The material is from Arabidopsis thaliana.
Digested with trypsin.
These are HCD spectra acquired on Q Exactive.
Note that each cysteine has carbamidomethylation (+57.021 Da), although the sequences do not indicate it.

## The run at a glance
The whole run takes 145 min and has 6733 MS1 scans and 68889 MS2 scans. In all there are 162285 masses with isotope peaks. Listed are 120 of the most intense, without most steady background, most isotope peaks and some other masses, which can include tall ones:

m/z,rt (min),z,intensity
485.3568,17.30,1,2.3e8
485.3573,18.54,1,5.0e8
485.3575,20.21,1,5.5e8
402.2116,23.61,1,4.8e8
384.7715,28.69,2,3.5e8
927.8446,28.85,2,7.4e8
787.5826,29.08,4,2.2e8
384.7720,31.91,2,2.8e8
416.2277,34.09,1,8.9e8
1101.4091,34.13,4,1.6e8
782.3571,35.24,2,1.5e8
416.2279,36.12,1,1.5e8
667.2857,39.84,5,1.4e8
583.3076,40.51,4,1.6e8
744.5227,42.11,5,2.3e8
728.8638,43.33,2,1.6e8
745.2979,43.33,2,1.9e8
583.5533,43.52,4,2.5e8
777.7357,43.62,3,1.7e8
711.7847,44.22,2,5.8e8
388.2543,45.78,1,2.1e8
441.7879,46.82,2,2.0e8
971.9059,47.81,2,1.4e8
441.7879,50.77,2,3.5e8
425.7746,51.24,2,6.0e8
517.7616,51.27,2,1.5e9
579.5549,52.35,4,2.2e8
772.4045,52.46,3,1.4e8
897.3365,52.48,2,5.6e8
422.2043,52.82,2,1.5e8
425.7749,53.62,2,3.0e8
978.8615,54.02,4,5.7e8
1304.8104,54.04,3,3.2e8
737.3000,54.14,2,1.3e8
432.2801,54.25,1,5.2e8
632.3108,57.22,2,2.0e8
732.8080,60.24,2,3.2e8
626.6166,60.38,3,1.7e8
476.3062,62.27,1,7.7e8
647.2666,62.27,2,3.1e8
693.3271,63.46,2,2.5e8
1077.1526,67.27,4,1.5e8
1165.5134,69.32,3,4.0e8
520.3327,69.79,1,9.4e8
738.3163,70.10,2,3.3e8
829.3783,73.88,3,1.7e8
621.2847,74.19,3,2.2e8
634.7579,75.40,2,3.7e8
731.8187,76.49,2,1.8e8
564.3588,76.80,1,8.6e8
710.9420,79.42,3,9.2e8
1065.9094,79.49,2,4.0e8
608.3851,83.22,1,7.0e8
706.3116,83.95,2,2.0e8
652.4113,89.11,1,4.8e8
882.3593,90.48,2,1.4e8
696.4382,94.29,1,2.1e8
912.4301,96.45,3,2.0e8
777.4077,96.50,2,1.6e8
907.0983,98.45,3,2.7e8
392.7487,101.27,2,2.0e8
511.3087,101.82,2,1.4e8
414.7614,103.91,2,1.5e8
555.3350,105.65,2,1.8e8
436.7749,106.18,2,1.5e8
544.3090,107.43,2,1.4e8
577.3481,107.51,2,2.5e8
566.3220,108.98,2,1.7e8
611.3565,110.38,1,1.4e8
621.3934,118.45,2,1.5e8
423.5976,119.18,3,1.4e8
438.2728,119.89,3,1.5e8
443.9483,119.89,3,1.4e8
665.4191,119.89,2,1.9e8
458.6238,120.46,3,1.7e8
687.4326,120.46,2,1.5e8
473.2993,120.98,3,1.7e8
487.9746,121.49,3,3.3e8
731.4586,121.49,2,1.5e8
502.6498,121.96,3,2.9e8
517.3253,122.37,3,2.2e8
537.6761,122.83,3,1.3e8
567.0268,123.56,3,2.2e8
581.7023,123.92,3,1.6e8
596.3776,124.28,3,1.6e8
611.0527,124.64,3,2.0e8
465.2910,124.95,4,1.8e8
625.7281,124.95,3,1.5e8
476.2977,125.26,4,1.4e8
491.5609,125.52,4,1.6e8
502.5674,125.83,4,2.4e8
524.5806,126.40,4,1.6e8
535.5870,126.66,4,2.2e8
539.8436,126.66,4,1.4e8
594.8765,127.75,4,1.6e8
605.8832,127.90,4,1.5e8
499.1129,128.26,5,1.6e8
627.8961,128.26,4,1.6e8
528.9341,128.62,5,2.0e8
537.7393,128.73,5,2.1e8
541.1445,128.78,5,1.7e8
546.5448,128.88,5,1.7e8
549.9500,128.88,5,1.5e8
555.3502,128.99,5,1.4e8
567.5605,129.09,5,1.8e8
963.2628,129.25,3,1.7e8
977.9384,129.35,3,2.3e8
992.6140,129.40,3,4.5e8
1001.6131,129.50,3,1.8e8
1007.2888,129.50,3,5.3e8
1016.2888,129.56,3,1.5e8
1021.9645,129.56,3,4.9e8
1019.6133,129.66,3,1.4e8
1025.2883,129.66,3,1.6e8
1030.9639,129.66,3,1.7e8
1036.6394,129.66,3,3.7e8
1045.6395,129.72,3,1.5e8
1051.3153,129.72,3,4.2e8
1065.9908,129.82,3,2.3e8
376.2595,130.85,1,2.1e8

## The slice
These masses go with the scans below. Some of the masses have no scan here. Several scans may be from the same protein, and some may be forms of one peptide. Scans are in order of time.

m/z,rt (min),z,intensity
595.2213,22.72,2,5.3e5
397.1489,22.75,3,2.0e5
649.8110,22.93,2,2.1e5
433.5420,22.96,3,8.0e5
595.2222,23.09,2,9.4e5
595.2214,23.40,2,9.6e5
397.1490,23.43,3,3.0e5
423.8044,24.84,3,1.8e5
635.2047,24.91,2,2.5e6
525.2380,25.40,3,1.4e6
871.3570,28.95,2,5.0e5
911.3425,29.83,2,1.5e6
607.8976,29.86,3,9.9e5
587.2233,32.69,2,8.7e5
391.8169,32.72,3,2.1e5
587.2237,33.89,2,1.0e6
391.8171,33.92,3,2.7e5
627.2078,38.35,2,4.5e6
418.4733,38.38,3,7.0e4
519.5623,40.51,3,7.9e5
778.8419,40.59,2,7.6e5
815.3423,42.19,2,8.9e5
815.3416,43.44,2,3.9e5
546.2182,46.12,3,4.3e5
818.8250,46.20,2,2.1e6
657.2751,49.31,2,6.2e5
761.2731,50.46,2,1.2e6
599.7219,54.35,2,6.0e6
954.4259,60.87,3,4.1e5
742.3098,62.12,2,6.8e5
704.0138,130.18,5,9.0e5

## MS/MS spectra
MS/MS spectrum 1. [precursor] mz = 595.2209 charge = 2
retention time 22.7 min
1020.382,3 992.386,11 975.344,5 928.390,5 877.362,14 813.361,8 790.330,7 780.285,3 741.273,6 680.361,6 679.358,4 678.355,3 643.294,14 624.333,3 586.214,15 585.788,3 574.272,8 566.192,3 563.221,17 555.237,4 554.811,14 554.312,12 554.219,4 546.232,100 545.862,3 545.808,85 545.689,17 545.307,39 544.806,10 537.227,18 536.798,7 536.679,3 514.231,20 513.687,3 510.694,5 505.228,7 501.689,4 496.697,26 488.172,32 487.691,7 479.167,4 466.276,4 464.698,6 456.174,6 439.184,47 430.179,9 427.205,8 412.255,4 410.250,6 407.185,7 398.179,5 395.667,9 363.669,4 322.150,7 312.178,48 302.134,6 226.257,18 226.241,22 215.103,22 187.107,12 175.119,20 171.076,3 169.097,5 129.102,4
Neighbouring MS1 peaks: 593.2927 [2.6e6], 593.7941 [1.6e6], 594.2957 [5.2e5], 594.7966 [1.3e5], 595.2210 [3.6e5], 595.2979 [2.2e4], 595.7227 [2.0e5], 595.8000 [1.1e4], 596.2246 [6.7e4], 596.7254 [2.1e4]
ID: VDSM(+15.99)S(+79.97)FDHR
P(correct): 0.99
Fragment annotation: y1 (175.12), y2 (312.18), y3 (427.21), y4 (574.27), y5 (741.27), y7 (975.34), y7²⁺ (488.17), y8²⁺ (545.69), b2 (215.10), b3 (302.13), y5-H3PO4 (643.29), y5-H3PO4²⁺ (322.15), y6-H3PO4 (790.33), y6-H3PO4²⁺ (395.67), y7-H3PO4 (877.36), y7-H3PO4²⁺ (439.18), y7-CH4SO²⁺ (456.17), y7-H2O²⁺ (479.17), y8-H3PO4 (992.39), y8-H3PO4²⁺ (496.70), y8-CH4SO²⁺ (513.69), y8-H2O²⁺ (536.68), b7-H3PO4 (780.29), a2 (187.11), precursor-H3PO4²⁺ (546.23), precursor-CH4SO²⁺ (563.22), precursor-H2O²⁺ (586.21)

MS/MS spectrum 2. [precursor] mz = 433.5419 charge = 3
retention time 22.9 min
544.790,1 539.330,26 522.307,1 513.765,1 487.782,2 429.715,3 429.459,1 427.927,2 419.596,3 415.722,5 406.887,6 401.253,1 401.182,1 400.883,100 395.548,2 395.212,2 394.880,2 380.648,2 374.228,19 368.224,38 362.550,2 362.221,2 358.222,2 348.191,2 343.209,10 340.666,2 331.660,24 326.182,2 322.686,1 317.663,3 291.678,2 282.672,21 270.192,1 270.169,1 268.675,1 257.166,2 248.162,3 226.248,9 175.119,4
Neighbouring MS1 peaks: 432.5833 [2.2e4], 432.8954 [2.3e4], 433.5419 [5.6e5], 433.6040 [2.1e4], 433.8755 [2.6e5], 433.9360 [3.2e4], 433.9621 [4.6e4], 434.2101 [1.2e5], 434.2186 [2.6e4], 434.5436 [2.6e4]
ID: RIS(+79.97)RS(+79.97)PVPAR
P(correct): 0.98
Fragment annotation: y1 (175.12), y3 (343.21), y5 (539.33), y5²⁺ (270.17), b2 (270.19), b5²⁺ (380.65), y3-NH3 (326.18), y5-NH3 (522.31), b4-H3PO4²⁺ (248.16), b5-H3PO4²⁺ (331.66), b9-H3PO4²⁺ (513.77), precursor-H3PO4³⁺ (400.88)

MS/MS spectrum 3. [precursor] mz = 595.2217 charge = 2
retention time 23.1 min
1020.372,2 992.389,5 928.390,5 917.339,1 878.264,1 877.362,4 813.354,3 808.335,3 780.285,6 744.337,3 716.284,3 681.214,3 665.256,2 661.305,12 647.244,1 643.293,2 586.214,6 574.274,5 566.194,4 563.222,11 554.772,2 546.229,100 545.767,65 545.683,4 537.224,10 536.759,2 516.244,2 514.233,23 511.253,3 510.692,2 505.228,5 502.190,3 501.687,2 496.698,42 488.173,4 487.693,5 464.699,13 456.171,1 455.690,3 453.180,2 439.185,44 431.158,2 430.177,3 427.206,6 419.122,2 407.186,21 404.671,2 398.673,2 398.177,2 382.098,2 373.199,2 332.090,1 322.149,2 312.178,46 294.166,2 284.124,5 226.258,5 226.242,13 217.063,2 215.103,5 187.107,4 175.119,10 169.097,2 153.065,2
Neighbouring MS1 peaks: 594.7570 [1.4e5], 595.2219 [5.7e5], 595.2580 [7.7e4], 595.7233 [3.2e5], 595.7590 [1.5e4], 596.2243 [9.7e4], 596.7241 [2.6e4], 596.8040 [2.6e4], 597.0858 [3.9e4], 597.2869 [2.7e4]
The same precursor as scan 1 and at about the same time. A modification may sit on another residue here, which would move the fragments between the two sites. Shared peaks include scan 1's b2, y1, y2, y3, y4, y7²⁺ and y8²⁺.
ID: VDS(+79.97)M(+15.99)SFDHR
P(correct): 0.99
Fragment annotation: y1 (175.12), y2 (312.18), y3 (427.21), y4 (574.27), y5 (661.31), y6 (808.34), y6²⁺ (404.67), y7²⁺ (488.17), y8²⁺ (545.68), b2 (215.10), b3 (382.10), b7 (878.26), y2-H2O (294.17), y5-H2O (643.29), y5-H2O²⁺ (322.15), y6-CH4SO (744.34), y7-H3PO4 (877.36), y7-H3PO4²⁺ (439.19), y7-CH4SO²⁺ (456.17), y8-H3PO4 (992.39), y8-H3PO4²⁺ (496.70), b3-H3PO4 (284.12), b4-H3PO4 (431.16), b6-H3PO4 (665.26), b7-H3PO4 (780.29), b8-H3PO4 (917.34), a2 (187.11), precursor-H3PO4²⁺ (546.23), precursor-CH4SO²⁺ (563.22), precursor-H2O²⁺ (586.21)

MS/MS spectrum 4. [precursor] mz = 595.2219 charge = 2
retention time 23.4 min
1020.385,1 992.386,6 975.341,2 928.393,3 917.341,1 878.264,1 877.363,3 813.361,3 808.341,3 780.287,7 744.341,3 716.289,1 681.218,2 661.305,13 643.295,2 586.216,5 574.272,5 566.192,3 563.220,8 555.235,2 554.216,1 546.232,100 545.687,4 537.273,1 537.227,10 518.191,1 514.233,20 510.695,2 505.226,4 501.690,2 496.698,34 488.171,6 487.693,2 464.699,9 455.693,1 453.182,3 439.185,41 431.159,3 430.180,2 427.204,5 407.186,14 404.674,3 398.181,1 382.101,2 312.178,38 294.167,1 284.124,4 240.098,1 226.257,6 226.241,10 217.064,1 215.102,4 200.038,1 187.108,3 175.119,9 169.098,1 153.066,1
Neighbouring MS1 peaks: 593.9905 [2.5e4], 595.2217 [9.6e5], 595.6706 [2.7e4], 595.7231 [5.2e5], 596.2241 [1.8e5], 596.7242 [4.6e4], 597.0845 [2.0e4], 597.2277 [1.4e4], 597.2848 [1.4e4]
Same precursor as scan 3 and at about the same time. The peaks in common include scan 3's y2, y3, y4, y5, y6, y6²⁺, y7²⁺ and y8²⁺.
ID: VDS(+79.97)M(+15.99)SFDHR
P(correct): 0.99
Fragment annotation: y1 (175.12), y2 (312.18), y3 (427.20), y4 (574.27), y5 (661.31), y6 (808.34), y6²⁺ (404.67), y7 (975.34), y7²⁺ (488.17), y8²⁺ (545.69), b2 (215.10), b3 (382.10), b7 (878.26), y2-H2O (294.17), y5-H2O (643.30), y6-CH4SO (744.34), y7-H3PO4 (877.36), y7-H3PO4²⁺ (439.19), y8-H3PO4 (992.39), y8-H3PO4²⁺ (496.70), b3-H3PO4 (284.12), b4-H3PO4 (431.16), b5-H3PO4 (518.19), b7-H3PO4 (780.29), b8-H3PO4 (917.34), a2 (187.11), precursor-H3PO4²⁺ (546.23), precursor-CH4SO²⁺ (563.22), precursor-H2O²⁺ (586.22)

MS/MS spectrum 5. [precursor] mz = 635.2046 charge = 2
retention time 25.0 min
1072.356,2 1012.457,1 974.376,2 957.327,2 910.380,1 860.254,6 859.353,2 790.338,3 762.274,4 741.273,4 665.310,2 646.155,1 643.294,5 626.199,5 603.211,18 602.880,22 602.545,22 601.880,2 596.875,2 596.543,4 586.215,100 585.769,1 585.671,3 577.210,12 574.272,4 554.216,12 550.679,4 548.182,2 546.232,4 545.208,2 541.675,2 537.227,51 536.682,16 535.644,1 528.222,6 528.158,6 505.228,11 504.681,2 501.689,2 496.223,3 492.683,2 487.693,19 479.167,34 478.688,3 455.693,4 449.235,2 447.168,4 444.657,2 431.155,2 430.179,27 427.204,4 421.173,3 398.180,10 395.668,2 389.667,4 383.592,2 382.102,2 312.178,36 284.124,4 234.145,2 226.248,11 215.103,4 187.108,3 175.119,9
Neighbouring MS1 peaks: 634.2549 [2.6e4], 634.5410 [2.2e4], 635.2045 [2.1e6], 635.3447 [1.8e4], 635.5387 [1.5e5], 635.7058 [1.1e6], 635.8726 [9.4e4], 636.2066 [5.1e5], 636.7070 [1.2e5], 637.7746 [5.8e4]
Against scan 4, the neutral mass is about 79.97 Da heavier. Recurring here: scan 4's b2, b3, y1, y2, y3 and y4. Shifted by that mass, divided by the ion's charge: that scan's y5 to 741.27, y6²⁺ to 444.66, y7²⁺ to 528.16, y8²⁺ to 585.67.
ID: VDS(+79.97)M(+15.99)S(+79.97)FDHR
P(correct): 0.99
Fragment annotation: y1 (175.12), y2 (312.18), y3 (427.20), y4 (574.27), y5 (741.27), y6²⁺ (444.66), y7²⁺ (528.16), y8²⁺ (585.67), b2 (215.10), b3 (382.10), y5-H3PO4 (643.29), y6-H3PO4²⁺ (395.67), y7-H3PO4 (957.33), y7-H3PO4²⁺ (479.17), y8-H3PO4 (1072.36), y8-H3PO4²⁺ (536.68), b3-H3PO4 (284.12), b4-H3PO4 (431.16), b7-H3PO4 (860.25), a2 (187.11), precursor-H3PO4²⁺ (586.22), precursor-H2O²⁺ (626.20)

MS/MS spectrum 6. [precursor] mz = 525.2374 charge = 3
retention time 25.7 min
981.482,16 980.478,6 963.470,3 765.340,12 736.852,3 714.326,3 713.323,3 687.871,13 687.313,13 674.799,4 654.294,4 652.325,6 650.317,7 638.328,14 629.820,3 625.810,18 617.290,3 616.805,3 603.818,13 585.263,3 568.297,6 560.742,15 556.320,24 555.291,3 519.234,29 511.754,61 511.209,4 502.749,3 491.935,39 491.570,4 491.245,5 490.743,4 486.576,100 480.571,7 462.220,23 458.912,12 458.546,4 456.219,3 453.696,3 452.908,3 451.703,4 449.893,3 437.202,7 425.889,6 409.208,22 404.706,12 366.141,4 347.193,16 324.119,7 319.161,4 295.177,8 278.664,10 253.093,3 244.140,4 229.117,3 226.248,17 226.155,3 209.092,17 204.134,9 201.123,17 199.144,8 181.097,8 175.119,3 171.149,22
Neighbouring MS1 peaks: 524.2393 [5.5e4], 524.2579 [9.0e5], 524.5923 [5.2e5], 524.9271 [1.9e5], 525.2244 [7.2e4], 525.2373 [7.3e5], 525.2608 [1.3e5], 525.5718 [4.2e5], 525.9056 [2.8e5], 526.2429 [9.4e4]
ID: QPDIVDDHPSKS(+79.97)R
P(correct): 0.80
Runners-up: QPDIVDDHPS(+79.97)KSR, probability 0.20
Fragment annotation (first sequence): y1 (175.12), y5 (654.29), y7²⁺ (453.70), y8²⁺ (511.21), y9²⁺ (560.74), y10²⁺ (617.29), y11²⁺ (674.80), b11²⁺ (616.81), y2-H3PO4 (244.14), y5-H3PO4 (556.32), y5-H3PO4²⁺ (278.66), y6-H3PO4²⁺ (347.19), y7-H3PO4²⁺ (404.71), y8-H3PO4²⁺ (462.22), y9-H3PO4²⁺ (511.75), y10-H3PO4²⁺ (568.30), y11-H3PO4²⁺ (625.81), y12-H2O²⁺ (714.33), b2-NH3 (209.09), b3-NH3 (324.12), b4-NH3 (437.20), b6-H2O (650.32), b7-H2O (765.34), b8-H2O²⁺ (451.70), precursor-H2O³⁺ (519.23), DI-CO internal (201.12), DI internal (229.12), DH internal (253.09)

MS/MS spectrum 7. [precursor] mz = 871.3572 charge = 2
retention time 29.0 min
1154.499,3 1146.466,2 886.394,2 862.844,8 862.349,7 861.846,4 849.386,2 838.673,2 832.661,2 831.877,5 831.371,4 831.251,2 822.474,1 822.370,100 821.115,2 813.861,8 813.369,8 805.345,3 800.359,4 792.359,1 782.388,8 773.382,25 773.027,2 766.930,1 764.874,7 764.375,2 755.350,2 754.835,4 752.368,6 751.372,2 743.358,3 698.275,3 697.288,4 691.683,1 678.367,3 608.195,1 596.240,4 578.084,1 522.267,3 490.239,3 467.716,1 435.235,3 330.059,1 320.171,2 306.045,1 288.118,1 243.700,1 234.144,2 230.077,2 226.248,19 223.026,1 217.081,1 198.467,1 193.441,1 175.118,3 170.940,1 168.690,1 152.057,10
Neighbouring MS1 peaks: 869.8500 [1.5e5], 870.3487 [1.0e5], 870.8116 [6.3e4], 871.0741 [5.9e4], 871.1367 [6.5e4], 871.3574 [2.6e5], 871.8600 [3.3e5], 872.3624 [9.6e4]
ID: YRTS(+79.97)PS(+79.97)PDRSPYR
P(correct): 0.50
Runners-up: YRT(+79.97)SPS(+79.97)PDRSPYR, probability 0.10
Fragment annotation (first sequence): y1 (175.12), y3 (435.24), y4 (522.27), y5 (678.37), y9 (1154.50), b2 (320.17), b4-H3PO4 (490.24), precursor-H3PO4²⁺ (822.37), precursor-H2O²⁺ (862.35), precursor-NH3²⁺ (862.84)

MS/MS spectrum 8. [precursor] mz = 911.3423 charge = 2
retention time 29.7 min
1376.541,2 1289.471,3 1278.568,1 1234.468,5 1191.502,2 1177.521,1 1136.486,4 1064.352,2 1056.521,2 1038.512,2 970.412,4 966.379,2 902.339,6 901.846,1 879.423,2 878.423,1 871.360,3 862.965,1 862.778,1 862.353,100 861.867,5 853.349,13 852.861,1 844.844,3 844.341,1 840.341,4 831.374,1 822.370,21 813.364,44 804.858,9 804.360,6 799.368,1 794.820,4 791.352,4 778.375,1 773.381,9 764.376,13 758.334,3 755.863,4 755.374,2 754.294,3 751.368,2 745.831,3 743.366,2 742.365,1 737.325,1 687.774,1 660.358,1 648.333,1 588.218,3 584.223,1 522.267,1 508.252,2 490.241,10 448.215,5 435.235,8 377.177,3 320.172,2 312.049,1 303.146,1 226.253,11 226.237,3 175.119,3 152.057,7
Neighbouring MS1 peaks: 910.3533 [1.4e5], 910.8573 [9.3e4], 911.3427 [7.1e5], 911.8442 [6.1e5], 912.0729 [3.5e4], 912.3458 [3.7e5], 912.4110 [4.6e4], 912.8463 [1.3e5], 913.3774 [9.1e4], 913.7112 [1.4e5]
ID: YRTS(+79.97)PS(+79.97)PDRS(+79.97)PYR
P(correct): 0.90
Runners-up: YRT(+79.97)SPS(+79.97)PDRS(+79.97)PYR, probability 0.10
Fragment annotation (first sequence): y1 (175.12), y3 (435.24), y5 (758.33), y7 (970.41), y9 (1234.47), b2 (320.17), b4 (588.22), b8 (1064.35), y4-H2O (584.22), y5-H3PO4 (660.36), y9-H3PO4 (1136.49), b2-NH3 (303.15), b4-H3PO4 (490.24), b6-H3PO4 (754.29), b8-H3PO4 (966.38), b10-H3PO4 (1289.47), precursor-H3PO4²⁺ (862.35), precursor-H2O²⁺ (902.34)

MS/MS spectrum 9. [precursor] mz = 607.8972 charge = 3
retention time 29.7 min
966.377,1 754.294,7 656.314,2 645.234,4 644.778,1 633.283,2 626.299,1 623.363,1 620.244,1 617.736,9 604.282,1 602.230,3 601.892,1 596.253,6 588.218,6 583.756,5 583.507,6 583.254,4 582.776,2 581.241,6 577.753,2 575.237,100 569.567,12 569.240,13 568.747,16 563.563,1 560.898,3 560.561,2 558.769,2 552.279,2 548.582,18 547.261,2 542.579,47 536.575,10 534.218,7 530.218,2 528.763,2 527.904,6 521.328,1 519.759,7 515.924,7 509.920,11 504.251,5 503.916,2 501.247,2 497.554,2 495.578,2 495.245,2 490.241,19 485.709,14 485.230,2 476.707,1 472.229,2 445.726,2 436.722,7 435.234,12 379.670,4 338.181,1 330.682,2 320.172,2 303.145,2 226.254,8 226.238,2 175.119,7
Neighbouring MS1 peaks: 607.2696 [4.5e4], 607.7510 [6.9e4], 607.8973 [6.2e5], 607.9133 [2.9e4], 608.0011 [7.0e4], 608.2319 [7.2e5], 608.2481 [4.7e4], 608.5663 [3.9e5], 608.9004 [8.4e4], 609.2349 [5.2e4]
The same neutral mass as scan 8, at another charge and at about the same time. Shared peaks include scan 8's b2, b4, y1 and y3.
ID: YRTS(+79.97)PS(+79.97)PDRS(+79.97)PYR
P(correct): 0.95
Fragment annotation: y1 (175.12), y2 (338.18), y3 (435.23), y4 (602.23), y5²⁺ (379.67), y7²⁺ (485.71), y9²⁺ (617.74), b2 (320.17), b4 (588.22), y4-H3PO4 (504.25), y5-H3PO4²⁺ (330.68), y7-H3PO4²⁺ (436.72), y7-H2O²⁺ (476.71), y9-H3PO4²⁺ (568.75), b2-NH3 (303.15), b4-H3PO4 (490.24), b6-H3PO4 (754.29), b8-H3PO4 (966.38), b10-H3PO4²⁺ (645.23), precursor-H3PO4³⁺ (575.24), precursor-H2O³⁺ (601.89)

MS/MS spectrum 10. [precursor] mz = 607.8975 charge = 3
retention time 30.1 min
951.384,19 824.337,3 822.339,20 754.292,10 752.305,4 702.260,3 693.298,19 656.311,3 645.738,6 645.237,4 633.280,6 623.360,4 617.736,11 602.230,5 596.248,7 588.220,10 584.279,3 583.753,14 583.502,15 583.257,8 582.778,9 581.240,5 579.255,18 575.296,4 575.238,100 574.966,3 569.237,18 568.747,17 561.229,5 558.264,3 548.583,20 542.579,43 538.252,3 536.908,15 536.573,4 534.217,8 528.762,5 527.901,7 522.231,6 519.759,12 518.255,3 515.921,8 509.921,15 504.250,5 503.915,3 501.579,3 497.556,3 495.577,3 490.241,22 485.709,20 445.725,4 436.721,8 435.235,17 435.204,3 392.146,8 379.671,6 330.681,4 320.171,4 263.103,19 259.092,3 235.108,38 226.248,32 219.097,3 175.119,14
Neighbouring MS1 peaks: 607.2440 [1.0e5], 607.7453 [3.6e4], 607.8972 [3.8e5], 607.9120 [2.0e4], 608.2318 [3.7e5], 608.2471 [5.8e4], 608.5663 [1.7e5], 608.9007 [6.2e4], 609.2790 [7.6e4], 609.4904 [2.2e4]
Same neutral mass as scan 8, at another charge and at about the same time. Shared peaks include scan 8's b2, b4, y1 and y3.
ID: YRTS(+79.97)PS(+79.97)PDRS(+79.97)PYR
P(correct): 0.95
Fragment annotation: y1 (175.12), y3 (435.24), y4 (602.23), y5²⁺ (379.67), y7²⁺ (485.71), y9²⁺ (617.74), b2 (320.17), b4 (588.22), y5-H3PO4²⁺ (330.68), y7-H3PO4²⁺ (436.72), y9-H3PO4²⁺ (568.75), b4-H3PO4 (490.24), b6-H3PO4 (754.29), b10-H3PO4²⁺ (645.24), precursor-H3PO4³⁺ (575.24), b10-H3PO4²⁺ isotope (645.74)

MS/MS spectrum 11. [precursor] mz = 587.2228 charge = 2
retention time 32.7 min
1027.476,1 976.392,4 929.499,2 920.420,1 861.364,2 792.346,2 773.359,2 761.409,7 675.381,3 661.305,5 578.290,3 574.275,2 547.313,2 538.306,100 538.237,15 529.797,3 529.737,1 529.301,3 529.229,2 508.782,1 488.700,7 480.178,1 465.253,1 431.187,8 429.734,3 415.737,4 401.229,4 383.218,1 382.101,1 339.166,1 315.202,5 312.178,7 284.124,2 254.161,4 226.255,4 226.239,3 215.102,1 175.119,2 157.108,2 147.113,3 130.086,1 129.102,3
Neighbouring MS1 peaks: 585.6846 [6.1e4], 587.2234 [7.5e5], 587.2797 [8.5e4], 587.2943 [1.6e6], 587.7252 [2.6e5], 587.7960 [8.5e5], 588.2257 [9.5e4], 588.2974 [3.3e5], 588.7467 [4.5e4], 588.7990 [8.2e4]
Compared with scan 1, the neutral mass is about 16.00 Da lighter. Shared peaks include scan 1's b2, y1, y2 and y4. Shifted by that mass, divided by the ion's charge: that scan's y7²⁺ to 480.18.
ID: VDS(+79.97)MSFDHR
P(correct): 0.99
Fragment annotation: y1 (175.12), y2 (312.18), y4 (574.28), y5 (661.31), y6 (792.35), y7²⁺ (480.18), b2 (215.10), b3 (382.10), y1-H2O (157.11), y7-H3PO4 (861.36), y7-H3PO4²⁺ (431.19), y8-H3PO4 (976.39), y8-H3PO4²⁺ (488.70), b3-H3PO4 (284.12), precursor-H3PO4²⁺ (538.24)

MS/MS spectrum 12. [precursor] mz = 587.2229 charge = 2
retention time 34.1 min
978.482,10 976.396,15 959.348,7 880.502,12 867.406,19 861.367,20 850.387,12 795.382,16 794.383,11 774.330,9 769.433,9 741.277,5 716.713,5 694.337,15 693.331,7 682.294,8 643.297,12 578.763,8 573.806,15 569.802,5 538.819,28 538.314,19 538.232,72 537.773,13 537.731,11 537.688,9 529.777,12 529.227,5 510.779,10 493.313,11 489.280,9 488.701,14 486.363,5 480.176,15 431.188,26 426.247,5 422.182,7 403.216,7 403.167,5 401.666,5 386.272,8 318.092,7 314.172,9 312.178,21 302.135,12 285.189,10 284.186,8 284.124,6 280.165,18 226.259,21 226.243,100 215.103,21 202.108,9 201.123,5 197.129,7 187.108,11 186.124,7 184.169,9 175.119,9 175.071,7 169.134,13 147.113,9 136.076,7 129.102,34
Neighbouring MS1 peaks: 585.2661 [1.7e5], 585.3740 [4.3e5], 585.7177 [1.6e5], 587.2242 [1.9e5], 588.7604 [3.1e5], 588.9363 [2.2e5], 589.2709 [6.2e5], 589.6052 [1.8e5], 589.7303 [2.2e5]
The same precursor as scan 11. A modification may sit on another residue here, which would move the fragments between the two sites. Shared peaks include that scan's b2, y1, y2 and y7²⁺.
ID: VDSMS(+79.97)FDHR
P(correct): 0.99
Fragment annotation: y1 (175.12), y2 (312.18), y5 (741.28), y7 (959.35), y7²⁺ (480.18), y8²⁺ (537.69), b2 (215.10), b3 (302.14), y5-H3PO4 (643.30), y6-H3PO4 (774.33), y7-H3PO4 (861.37), y7-H3PO4²⁺ (431.19), y8-H3PO4 (976.40), y8-H3PO4²⁺ (488.70), b3-H2O (284.12), a2 (187.11), precursor-H3PO4²⁺ (538.23)

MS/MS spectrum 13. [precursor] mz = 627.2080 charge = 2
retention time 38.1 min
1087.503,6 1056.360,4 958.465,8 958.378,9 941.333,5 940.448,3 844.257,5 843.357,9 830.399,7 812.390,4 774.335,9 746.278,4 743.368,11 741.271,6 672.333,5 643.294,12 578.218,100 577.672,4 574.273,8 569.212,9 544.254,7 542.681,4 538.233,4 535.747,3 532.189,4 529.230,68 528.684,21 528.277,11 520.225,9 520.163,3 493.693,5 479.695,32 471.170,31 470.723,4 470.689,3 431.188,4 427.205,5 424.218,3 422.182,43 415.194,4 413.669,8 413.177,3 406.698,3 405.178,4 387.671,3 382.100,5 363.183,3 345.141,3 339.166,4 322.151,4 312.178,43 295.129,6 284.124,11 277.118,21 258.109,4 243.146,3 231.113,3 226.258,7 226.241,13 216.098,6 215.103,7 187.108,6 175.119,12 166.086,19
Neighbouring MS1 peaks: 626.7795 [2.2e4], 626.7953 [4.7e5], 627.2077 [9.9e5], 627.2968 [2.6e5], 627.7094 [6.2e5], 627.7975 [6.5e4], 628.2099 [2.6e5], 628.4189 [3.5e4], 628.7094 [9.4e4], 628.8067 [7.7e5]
Compared with scan 12, the neutral mass is about 79.97 Da heavier. Shared peaks include scan 12's b2, y1, y2 and y5. Shifted by that mass, divided by the ion's charge: scan 12's b3 to 382.10, y7²⁺ to 520.16, y8²⁺ to 577.67.
ID: VDS(+79.97)MS(+79.97)FDHR
P(correct): 0.99
Fragment annotation: y1 (175.12), y2 (312.18), y3 (427.21), y4 (574.27), y5 (741.27), y7²⁺ (520.16), y8²⁺ (577.67), b2 (215.10), b3 (382.10), y5-H3PO4 (643.29), y5-H3PO4²⁺ (322.15), y6-H3PO4 (774.34), y6-H3PO4²⁺ (387.67), y7-H3PO4 (941.33), y7-H3PO4²⁺ (471.17), y8-H3PO4 (1056.36), y8-H3PO4²⁺ (528.68), b3-H3PO4 (284.12), b7-H3PO4 (844.26), a2 (187.11), precursor-H3PO4²⁺ (578.22)
Another precursor seems to contribute: NKGDIGSASQEF, charge 2, m/z 626.80; its peaks: y1 (166.09), b2 (243.15), y2 (295.13), b4 (415.19), b5 (528.28), b7 (672.33), b8 (743.37), b9 (830.40), b10 (958.47), b11 (1087.50)

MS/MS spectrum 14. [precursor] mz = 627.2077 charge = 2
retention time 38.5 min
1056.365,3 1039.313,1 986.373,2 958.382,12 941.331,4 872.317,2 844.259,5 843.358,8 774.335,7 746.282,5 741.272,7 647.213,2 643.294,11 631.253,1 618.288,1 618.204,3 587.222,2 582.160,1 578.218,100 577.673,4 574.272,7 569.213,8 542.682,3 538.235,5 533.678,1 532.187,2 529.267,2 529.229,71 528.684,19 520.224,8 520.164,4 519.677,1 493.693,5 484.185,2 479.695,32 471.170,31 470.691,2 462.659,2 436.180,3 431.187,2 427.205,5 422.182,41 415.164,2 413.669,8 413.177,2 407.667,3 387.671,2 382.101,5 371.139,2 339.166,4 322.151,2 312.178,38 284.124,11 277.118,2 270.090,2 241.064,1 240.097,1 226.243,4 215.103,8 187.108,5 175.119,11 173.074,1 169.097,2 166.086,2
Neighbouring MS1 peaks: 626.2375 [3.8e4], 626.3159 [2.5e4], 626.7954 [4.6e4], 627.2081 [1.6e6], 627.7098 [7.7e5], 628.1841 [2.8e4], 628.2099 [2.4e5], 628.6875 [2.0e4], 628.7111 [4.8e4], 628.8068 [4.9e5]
The same precursor as scan 13 and at about the same time. Shared peaks include scan 13's b3, y1, y2, y3, y4, y5, y7²⁺ and y8²⁺.
ID: VDS(+79.97)MS(+79.97)FDHR
P(correct): 0.99
Fragment annotation: y1 (175.12), y2 (312.18), y3 (427.21), y4 (574.27), y5 (741.27), y5²⁺ (371.14), y6 (872.32), y7 (1039.31), y7²⁺ (520.16), y8²⁺ (577.67), b2 (215.10), b3 (382.10), y5-H3PO4 (643.29), y5-H3PO4²⁺ (322.15), y6-H3PO4 (774.34), y6-H3PO4²⁺ (387.67), y7-H3PO4 (941.33), y7-H3PO4²⁺ (471.17), y8-H3PO4 (1056.37), y8-H3PO4²⁺ (528.68), b3-H3PO4 (284.12), b4-H3PO4 (415.16), b5-H3PO4 (582.16), b7-H3PO4 (844.26), a2 (187.11), precursor-H3PO4²⁺ (578.22), precursor-H2O²⁺ (618.20)

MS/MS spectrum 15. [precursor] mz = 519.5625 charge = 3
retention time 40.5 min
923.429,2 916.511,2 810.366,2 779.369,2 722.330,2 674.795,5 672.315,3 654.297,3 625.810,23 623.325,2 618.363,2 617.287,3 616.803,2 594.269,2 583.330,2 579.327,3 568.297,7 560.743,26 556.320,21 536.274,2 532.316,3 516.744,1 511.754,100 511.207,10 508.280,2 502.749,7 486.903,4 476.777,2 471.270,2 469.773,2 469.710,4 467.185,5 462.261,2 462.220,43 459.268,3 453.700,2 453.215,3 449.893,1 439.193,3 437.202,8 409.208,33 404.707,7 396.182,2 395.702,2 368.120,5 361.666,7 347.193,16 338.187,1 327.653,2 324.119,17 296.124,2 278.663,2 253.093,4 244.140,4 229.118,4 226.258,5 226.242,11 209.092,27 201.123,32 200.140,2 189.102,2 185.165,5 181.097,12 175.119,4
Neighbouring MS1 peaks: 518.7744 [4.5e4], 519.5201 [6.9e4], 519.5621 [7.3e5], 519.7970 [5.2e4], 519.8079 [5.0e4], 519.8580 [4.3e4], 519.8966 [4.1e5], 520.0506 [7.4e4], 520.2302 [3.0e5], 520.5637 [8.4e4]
ID: (-17.03)-QPDIVDDHPSKS(+79.97)R
P(correct): 0.75
Runners-up: (-17.03)-QPDIVDDHPS(+79.97)KSR, probability 0.20
Fragment annotation (first sequence): y1 (175.12), y5 (654.30), y5²⁺ (327.65), y6²⁺ (396.18), y7²⁺ (453.70), y8²⁺ (511.21), y9²⁺ (560.74), y10²⁺ (617.29), y11²⁺ (674.80), b2 (209.09), b3 (324.12), b4 (437.20), b5 (536.27), y2-H3PO4 (244.14), y4-H3PO4 (459.27), y5-H3PO4 (556.32), y5-H3PO4²⁺ (278.66), y6-H3PO4²⁺ (347.19), y7-H3PO4²⁺ (404.71), y8-H3PO4 (923.43), y8-H3PO4²⁺ (462.22), y9-H3PO4²⁺ (511.75), y10-H3PO4²⁺ (568.30), y11-H3PO4²⁺ (625.81), a2 (181.10), a3 (296.12), a4 (409.21), a5 (508.28), precursor-H3PO4³⁺ (486.90), DI-CO internal (201.12), DI internal (229.12), DH internal (253.09), DDH internal (368.12), VDDH internal (467.19)

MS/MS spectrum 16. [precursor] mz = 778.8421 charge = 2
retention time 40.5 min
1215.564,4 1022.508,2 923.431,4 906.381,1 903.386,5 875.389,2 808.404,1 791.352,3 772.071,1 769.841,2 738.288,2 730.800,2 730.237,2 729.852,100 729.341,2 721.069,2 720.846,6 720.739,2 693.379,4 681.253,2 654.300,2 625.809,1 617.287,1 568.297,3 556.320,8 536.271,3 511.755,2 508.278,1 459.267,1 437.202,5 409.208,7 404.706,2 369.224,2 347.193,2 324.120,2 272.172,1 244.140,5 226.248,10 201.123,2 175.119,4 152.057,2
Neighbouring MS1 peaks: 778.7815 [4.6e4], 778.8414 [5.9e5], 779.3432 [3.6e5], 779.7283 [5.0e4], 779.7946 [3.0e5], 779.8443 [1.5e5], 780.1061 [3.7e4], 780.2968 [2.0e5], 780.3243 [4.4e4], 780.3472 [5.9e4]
ID: (-17.03)-QPDIVDDHPSKS(+79.97)R
P(correct): 0.95
Fragment annotation: y1 (175.12), y5 (654.30), y6 (791.35), y7 (906.38), y10²⁺ (617.29), b3 (324.12), b4 (437.20), b5 (536.27), b8 (903.39), b11 (1215.56), y2-H3PO4 (244.14), y4-H3PO4 (459.27), y5-H3PO4 (556.32), y6-H3PO4 (693.38), y6-H3PO4²⁺ (347.19), y7-H3PO4 (808.40), y7-H3PO4²⁺ (404.71), y8-H3PO4 (923.43), y9-H3PO4 (1022.51), y9-H3PO4²⁺ (511.76), y10-H3PO4²⁺ (568.30), y11-H3PO4²⁺ (625.81), a4 (409.21), a5 (508.28), a8 (875.39), precursor-H3PO4²⁺ (729.85), precursor-H2O²⁺ (769.84)

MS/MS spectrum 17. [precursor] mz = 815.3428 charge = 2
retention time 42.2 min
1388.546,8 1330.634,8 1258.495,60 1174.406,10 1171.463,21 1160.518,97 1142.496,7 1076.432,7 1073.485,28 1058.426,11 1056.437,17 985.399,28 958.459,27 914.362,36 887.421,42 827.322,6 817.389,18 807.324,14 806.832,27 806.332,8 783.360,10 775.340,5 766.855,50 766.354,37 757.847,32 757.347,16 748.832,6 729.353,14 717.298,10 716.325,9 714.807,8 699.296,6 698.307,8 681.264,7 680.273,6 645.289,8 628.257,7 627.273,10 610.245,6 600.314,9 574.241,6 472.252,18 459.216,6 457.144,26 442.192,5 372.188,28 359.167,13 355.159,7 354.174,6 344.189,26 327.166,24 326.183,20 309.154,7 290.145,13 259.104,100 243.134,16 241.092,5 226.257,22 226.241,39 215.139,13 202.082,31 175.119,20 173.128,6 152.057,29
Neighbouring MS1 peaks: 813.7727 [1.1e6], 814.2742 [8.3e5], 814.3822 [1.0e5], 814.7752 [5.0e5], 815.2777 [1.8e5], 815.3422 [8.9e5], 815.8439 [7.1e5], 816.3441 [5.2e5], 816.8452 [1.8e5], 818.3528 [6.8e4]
ID: SNGISDAASEQIS(+79.97)DR
P(correct): 0.99
Fragment annotation: y1 (175.12), y2 (290.15), y3 (457.14), y6 (827.32), y7 (914.36), y8 (985.40), y9 (1056.44), y10 (1171.46), y11 (1258.50), y13²⁺ (714.81), b2 (202.08), b3 (259.10), b4 (372.19), b5 (459.22), b6 (574.24), b7 (645.29), b8 (716.33), y3-H3PO4 (359.17), y4-H3PO4 (472.25), y5-H3PO4 (600.31), y5-H2O (680.27), y5-NH3 (681.26), y6-H3PO4 (729.35), y8-H3PO4 (887.42), y9-H3PO4 (958.46), y10-H3PO4 (1073.49), y11-H3PO4 (1160.52), y13-H3PO4 (1330.63), b3-H2O (241.09), b4-H2O (354.17), b4-NH3 (355.16), b5-NH3 (442.19), b7-H2O (627.27), b7-NH3 (628.26), b8-H2O (698.31), b8-NH3 (699.30), precursor-H3PO4²⁺ (766.35), precursor-H2O²⁺ (806.33), precursor-NH3²⁺ (806.83), precursor-H3PO4²⁺ isotope (766.86)

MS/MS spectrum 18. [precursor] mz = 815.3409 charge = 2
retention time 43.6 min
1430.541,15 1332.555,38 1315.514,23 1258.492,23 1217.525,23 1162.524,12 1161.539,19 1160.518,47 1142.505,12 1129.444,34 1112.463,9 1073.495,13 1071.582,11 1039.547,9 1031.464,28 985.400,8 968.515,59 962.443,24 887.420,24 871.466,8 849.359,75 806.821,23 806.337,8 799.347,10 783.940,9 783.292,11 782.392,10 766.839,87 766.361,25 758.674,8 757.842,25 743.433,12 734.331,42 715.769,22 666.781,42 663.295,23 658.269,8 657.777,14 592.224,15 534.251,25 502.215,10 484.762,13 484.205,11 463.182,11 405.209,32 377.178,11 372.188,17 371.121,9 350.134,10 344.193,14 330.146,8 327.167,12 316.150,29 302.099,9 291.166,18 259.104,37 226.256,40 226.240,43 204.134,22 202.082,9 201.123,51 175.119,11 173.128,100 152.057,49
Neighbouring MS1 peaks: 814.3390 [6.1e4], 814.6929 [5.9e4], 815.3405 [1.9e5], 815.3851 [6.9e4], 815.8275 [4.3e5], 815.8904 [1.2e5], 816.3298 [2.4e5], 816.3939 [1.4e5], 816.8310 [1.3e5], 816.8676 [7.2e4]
The same precursor as scan 17. A modification may sit on another residue here, which would move the fragments between the two sites. Shared peaks include scan 17's b2, b3, b4, y1, y8 and y11.
ID: SNGISDAAS(+79.97)EQISDR
P(correct): 0.90
Runners-up: SNGISDAASEQIS(+79.97)DR, probability 0.10
Fragment annotation (first sequence): y1 (175.12), y3 (377.18), y8 (985.40), y11 (1258.49), b2 (202.08), b3 (259.10), b4 (372.19), y8-H3PO4 (887.42), y10-H3PO4 (1073.50), y11-H3PO4 (1160.52), a4 (344.19), precursor-H2O²⁺ (806.34), precursor-NH3²⁺ (806.82)

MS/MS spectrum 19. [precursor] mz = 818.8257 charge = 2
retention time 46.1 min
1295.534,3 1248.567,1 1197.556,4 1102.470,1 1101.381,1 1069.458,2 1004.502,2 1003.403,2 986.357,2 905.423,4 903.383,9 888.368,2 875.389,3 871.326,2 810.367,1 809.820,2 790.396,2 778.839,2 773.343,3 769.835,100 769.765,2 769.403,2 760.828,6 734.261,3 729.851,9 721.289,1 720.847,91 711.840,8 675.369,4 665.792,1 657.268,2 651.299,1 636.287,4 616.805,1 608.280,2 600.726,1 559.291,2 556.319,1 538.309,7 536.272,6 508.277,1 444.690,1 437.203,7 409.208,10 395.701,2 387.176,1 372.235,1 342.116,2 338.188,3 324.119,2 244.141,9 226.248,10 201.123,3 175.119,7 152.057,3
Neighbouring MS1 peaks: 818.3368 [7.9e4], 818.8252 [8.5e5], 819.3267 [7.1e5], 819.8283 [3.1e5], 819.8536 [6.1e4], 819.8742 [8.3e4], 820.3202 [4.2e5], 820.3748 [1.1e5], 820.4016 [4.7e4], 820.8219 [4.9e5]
Compared with scan 16, this peptide measures about 79.97 Da heavier. Shared peaks include that scan's b3, b4, b5, b8 and y1. Shifted by that mass, divided by the ion's charge: scan 16's b11 to 1295.53, y5 to 734.26, y6 to 871.33, y7 to 986.36, y10²⁺ to 657.27.
ID: (-17.03)-QPDIVDDHPS(+79.97)KS(+79.97)R
P(correct): 0.99
Fragment annotation: y1 (175.12), y2 (342.12), y5 (734.26), y6 (871.33), y7 (986.36), y8 (1101.38), y9²⁺ (600.73), y10²⁺ (657.27), b3 (324.12), b4 (437.20), b5 (536.27), b6 (651.30), b8 (903.38), b11 (1295.53), y2-H3PO4 (244.14), y3-H3PO4 (372.24), y5-H3PO4 (636.29), y6-H3PO4 (773.34), y6-H3PO4²⁺ (387.18), y7-H3PO4 (888.37), y7-H3PO4²⁺ (444.69), y8-H3PO4 (1003.40), y9-H3PO4 (1102.47), y10-H3PO4²⁺ (608.28), y11-H3PO4²⁺ (665.79), b10-H3PO4 (1069.46), b11-H3PO4 (1197.56), a4 (409.21), a5 (508.28), a8 (875.39), precursor-H3PO4²⁺ (769.84), precursor-H2O²⁺ (809.82)

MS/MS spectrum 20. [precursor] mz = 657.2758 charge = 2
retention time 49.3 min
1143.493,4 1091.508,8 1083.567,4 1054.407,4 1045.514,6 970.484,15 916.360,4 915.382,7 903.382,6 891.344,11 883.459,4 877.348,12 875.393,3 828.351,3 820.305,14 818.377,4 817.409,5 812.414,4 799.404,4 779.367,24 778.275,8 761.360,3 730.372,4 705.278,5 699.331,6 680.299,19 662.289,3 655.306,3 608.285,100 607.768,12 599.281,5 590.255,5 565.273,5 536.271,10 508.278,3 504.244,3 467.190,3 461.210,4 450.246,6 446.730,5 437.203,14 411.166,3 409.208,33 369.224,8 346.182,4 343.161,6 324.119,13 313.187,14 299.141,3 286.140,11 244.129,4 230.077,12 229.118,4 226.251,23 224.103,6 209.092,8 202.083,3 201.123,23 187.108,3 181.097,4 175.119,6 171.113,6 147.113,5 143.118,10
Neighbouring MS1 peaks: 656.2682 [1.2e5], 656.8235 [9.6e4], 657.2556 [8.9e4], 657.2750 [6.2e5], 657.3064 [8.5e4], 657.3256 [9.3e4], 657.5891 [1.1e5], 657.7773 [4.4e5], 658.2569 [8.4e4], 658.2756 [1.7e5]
Compared with scan 16, the neutral mass is about 243.13 Da lighter. The peaks in common include scan 16's b3, b4, b5 and b8. Moved by the same mass: scan 16's y5 to 411.17 (y3 here).
ID: (-17.03)-QPDIVDDHPS(+79.97)K
P(correct): 0.99
Fragment annotation: y1 (147.11), y3 (411.17), y6 (778.28), y7 (877.35), b2 (209.09), b3 (324.12), b4 (437.20), b5 (536.27), b8 (903.38), y3-H3PO4 (313.19), y4-H3PO4 (450.25), y5-H3PO4 (565.27), y6-H3PO4 (680.30), y7-H3PO4 (779.37), y8-H3PO4²⁺ (446.73), y9-H3PO4²⁺ (504.24), a2 (181.10), a4 (409.21), a5 (508.28), a8 (875.39), precursor-H3PO4²⁺ (608.29), DI-CO internal (201.12), DI internal (229.12), VDDH internal (467.19)
Another precursor seems to contribute: NDISALYSSGASK, charge 2, m/z 656.82; its peaks: b2 (230.08), b3 (343.16), y7 (699.33), y8 (812.41), y10 (970.48), y11 (1083.57)

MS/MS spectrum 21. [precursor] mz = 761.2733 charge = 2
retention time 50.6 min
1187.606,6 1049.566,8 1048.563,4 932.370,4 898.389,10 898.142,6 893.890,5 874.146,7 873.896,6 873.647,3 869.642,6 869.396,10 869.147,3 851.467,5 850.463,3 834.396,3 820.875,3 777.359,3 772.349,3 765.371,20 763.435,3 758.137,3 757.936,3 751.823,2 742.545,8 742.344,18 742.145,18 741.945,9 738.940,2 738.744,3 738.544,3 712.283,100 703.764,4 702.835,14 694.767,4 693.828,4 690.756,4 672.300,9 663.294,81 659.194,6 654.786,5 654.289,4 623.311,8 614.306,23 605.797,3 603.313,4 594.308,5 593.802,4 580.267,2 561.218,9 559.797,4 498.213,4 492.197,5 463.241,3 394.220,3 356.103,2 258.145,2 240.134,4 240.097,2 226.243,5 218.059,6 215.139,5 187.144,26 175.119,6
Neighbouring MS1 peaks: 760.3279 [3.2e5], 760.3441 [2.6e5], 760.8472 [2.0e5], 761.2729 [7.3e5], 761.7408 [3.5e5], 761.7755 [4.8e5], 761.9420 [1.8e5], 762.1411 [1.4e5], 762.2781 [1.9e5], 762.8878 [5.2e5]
ID: S(+79.97)RS(+79.97)VS(+79.97)PGLCYR
P(correct): 0.65
Fragment annotation: y1 (175.12), y3 (498.21), y6 (765.37), y7 (932.37), y7-H3PO4 (834.40), b4-H3PO4 (492.20), b5-H3PO4 (659.19), precursor-H3PO4²⁺ (712.28)

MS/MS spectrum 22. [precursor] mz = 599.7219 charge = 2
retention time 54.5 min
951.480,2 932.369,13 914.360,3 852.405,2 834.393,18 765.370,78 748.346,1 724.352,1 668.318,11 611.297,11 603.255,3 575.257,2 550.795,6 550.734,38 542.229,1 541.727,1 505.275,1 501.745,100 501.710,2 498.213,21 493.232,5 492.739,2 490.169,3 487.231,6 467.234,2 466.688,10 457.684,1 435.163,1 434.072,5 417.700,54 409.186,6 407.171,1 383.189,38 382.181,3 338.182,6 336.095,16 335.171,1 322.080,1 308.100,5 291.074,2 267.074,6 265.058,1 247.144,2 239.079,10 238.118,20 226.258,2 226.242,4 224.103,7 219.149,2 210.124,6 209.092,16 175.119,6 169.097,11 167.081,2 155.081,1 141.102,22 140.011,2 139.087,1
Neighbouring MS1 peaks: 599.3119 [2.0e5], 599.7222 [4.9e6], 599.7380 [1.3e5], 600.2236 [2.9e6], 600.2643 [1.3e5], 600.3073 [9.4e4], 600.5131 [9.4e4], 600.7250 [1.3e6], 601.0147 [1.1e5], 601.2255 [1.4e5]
ID: S(+79.97)VS(+79.97)PGLCYR
P(correct): 0.99
Fragment annotation: y1 (175.12), y2 (338.18), y3 (498.21), y4 (611.30), y5 (668.32), y6 (765.37), y6²⁺ (383.19), y7 (932.37), y7²⁺ (466.69), b2 (267.07), b3 (434.07), y6-NH3 (748.35), y7-H3PO4 (834.39), y7-H2O (914.36), y7-H3PO4²⁺ (417.70), y7-H2O²⁺ (457.68), y8-H3PO4²⁺ (467.23), b2-H3PO4 (169.10), b3-H3PO4 (336.10), b5-H3PO4 (490.17), b6-H3PO4 (603.26), a1 (140.01), a2 (239.08), precursor-H3PO4²⁺ (550.73), PG internal (155.08), S(+79.97)P internal (265.06), S(+79.97)PG internal (322.08), S(+79.97)PGL internal (435.16)

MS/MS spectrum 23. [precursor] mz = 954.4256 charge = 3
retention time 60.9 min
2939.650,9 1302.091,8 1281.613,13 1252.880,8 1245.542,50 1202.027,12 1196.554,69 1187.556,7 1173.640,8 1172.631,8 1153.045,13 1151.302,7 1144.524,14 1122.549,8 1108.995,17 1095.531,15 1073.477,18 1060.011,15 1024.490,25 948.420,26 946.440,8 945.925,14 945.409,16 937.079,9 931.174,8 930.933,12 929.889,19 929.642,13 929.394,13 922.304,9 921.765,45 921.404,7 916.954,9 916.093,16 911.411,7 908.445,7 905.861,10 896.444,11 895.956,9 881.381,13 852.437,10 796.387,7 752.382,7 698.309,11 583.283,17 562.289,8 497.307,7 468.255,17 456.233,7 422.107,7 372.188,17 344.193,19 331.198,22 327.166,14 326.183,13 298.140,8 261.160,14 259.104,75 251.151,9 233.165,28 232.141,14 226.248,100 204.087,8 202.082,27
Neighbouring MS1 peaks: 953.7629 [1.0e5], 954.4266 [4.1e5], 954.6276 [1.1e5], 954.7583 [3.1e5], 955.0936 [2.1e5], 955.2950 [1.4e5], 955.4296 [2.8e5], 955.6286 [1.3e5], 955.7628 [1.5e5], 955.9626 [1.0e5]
Against scan 17, this peptide measures about 1231.58 Da heavier. Recurring here: that scan's b2, b3 and b4.
ID: SNGISDAASEQIS(+79.97)DRQPDIVDDHPSK
P(correct): 0.70
Runners-up: SNGISDAAS(+79.97)EQISDRQPDIVDDHPSK, probability 0.30
Fragment annotation (first sequence): y3 (331.20), y4 (468.26), y5 (583.28), y6 (698.31), y10 (1122.55), y18²⁺ (1073.48), y19²⁺ (1109.00), y21²⁺ (1202.03), y22²⁺ (1245.54), y23²⁺ (1302.09), b2 (202.08), b3 (259.10), b4 (372.19), y18-H3PO4²⁺ (1024.49), y19-H3PO4²⁺ (1060.01), y20-H3PO4²⁺ (1095.53), y21-H3PO4²⁺ (1153.05), y22-H3PO4²⁺ (1196.55), y24-H3PO4²⁺ (1281.61), a4 (344.19), precursor-H3PO4³⁺ (921.77), precursor-H2O³⁺ (948.42)

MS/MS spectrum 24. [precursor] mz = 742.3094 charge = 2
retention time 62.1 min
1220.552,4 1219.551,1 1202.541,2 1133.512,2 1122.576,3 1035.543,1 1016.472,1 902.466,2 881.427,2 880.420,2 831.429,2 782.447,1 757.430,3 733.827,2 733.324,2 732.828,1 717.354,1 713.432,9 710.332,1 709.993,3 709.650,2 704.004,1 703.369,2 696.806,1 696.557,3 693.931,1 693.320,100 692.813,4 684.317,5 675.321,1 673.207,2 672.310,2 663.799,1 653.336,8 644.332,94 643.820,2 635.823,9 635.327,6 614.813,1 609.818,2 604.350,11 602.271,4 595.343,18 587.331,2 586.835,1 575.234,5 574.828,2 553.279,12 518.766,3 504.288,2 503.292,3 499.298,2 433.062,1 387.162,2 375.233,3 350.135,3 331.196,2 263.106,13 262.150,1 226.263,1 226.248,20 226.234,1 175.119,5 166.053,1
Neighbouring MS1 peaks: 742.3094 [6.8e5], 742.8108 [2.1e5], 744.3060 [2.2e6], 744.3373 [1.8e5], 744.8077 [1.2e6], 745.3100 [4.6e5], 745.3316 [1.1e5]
ID: S(+79.97)LS(+79.97)RS(+79.97)PIQLSR
P(correct): 0.98
Fragment annotation: y1 (175.12), y2 (262.15), y3 (375.23), y4 (503.29), y6 (713.43), y7 (880.42), y8²⁺ (518.77), y9²⁺ (602.27), y7-H3PO4 (782.45), y9-H3PO4²⁺ (553.28), y10-H3PO4²⁺ (609.82), b5-H3PO4 (673.21), precursor-H3PO4²⁺ (693.32), y7 isotope (881.43)

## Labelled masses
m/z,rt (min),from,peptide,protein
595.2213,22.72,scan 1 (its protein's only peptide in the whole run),VDSM(+15.99)S(+79.97)FDHR,NIP5-1 (rests on one peptide)
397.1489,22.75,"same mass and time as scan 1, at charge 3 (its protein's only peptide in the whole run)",VDSM(+15.99)S(+79.97)FDHR,NIP5-1 (rests on one peptide)
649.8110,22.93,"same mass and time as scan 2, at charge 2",RIS(+79.97)RS(+79.97)PVPAR,CYP95
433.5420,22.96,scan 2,RIS(+79.97)RS(+79.97)PVPAR,CYP95
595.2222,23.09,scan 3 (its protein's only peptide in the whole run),VDS(+79.97)M(+15.99)SFDHR,NIP5-1 (rests on one peptide)
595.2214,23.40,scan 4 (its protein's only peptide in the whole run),VDS(+79.97)M(+15.99)SFDHR,NIP5-1 (rests on one peptide)
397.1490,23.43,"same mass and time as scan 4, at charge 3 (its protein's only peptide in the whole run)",VDS(+79.97)M(+15.99)SFDHR,NIP5-1 (rests on one peptide)
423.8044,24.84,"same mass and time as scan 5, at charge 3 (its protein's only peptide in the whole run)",VDS(+79.97)M(+15.99)S(+79.97)FDHR,NIP5-1 (rests on one peptide)
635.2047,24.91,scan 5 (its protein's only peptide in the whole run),VDS(+79.97)M(+15.99)S(+79.97)FDHR,NIP5-1 (rests on one peptide)
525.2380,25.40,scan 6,QPDIVDDHPSKS(+79.97)R (site uncertain),CYP95
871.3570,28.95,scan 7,YRTS(+79.97)PS(+79.97)PDRSPYR (only a guess),"CYP95, if the peptide is right"
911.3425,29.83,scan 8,YRTS(+79.97)PS(+79.97)PDRS(+79.97)PYR (site uncertain),CYP95
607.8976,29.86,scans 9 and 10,YRTS(+79.97)PS(+79.97)PDRS(+79.97)PYR,CYP95
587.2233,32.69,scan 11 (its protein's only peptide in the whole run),VDS(+79.97)MSFDHR,NIP5-1 (rests on one peptide)
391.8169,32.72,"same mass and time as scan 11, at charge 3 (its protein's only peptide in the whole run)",VDS(+79.97)MSFDHR,NIP5-1 (rests on one peptide)
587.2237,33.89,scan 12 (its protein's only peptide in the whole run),VDSMS(+79.97)FDHR,NIP5-1 (rests on one peptide)
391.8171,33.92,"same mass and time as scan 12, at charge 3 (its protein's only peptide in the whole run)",VDSMS(+79.97)FDHR,NIP5-1 (rests on one peptide)
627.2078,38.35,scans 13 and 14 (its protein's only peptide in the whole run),VDS(+79.97)MS(+79.97)FDHR,NIP5-1 (rests on one peptide)
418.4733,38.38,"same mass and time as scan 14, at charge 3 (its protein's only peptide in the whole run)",VDS(+79.97)MS(+79.97)FDHR,NIP5-1 (rests on one peptide)
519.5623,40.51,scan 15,(-17.03)-QPDIVDDHPSKS(+79.97)R (site uncertain),CYP95
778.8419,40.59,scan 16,(-17.03)-QPDIVDDHPSKS(+79.97)R,CYP95
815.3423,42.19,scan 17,SNGISDAASEQIS(+79.97)DR,CYP95
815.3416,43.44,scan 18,SNGISDAAS(+79.97)EQISDR (site uncertain),CYP95
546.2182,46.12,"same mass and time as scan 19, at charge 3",(-17.03)-QPDIVDDHPS(+79.97)KS(+79.97)R,CYP95
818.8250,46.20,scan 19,(-17.03)-QPDIVDDHPS(+79.97)KS(+79.97)R,CYP95
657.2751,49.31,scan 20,(-17.03)-QPDIVDDHPS(+79.97)K,CYP95
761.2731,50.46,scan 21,S(+79.97)RS(+79.97)VS(+79.97)PGLCYR (uncertain),"CYP95, if the peptide is right"
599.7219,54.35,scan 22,S(+79.97)VS(+79.97)PGLCYR,CYP95
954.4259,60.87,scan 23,SNGISDAASEQIS(+79.97)DRQPDIVDDHPSK (site uncertain),CYP95
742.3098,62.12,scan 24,S(+79.97)LS(+79.97)RS(+79.97)PIQLSR,CYP95
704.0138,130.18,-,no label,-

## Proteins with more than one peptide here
- Scans 2, 6, 8, 9, 10, 15, 16, 17, 18, 19, 20, 22, 23 and 24: 8 peptides of Peptidyl-prolyl cis-trans isomerase CYP95 (CYP95, Q8RWY7). These scans cover residues 351-378, 534-544, 641-650, 693-705 and 744-752 of its 837 residues. Scans 7 and 21 may belong here too.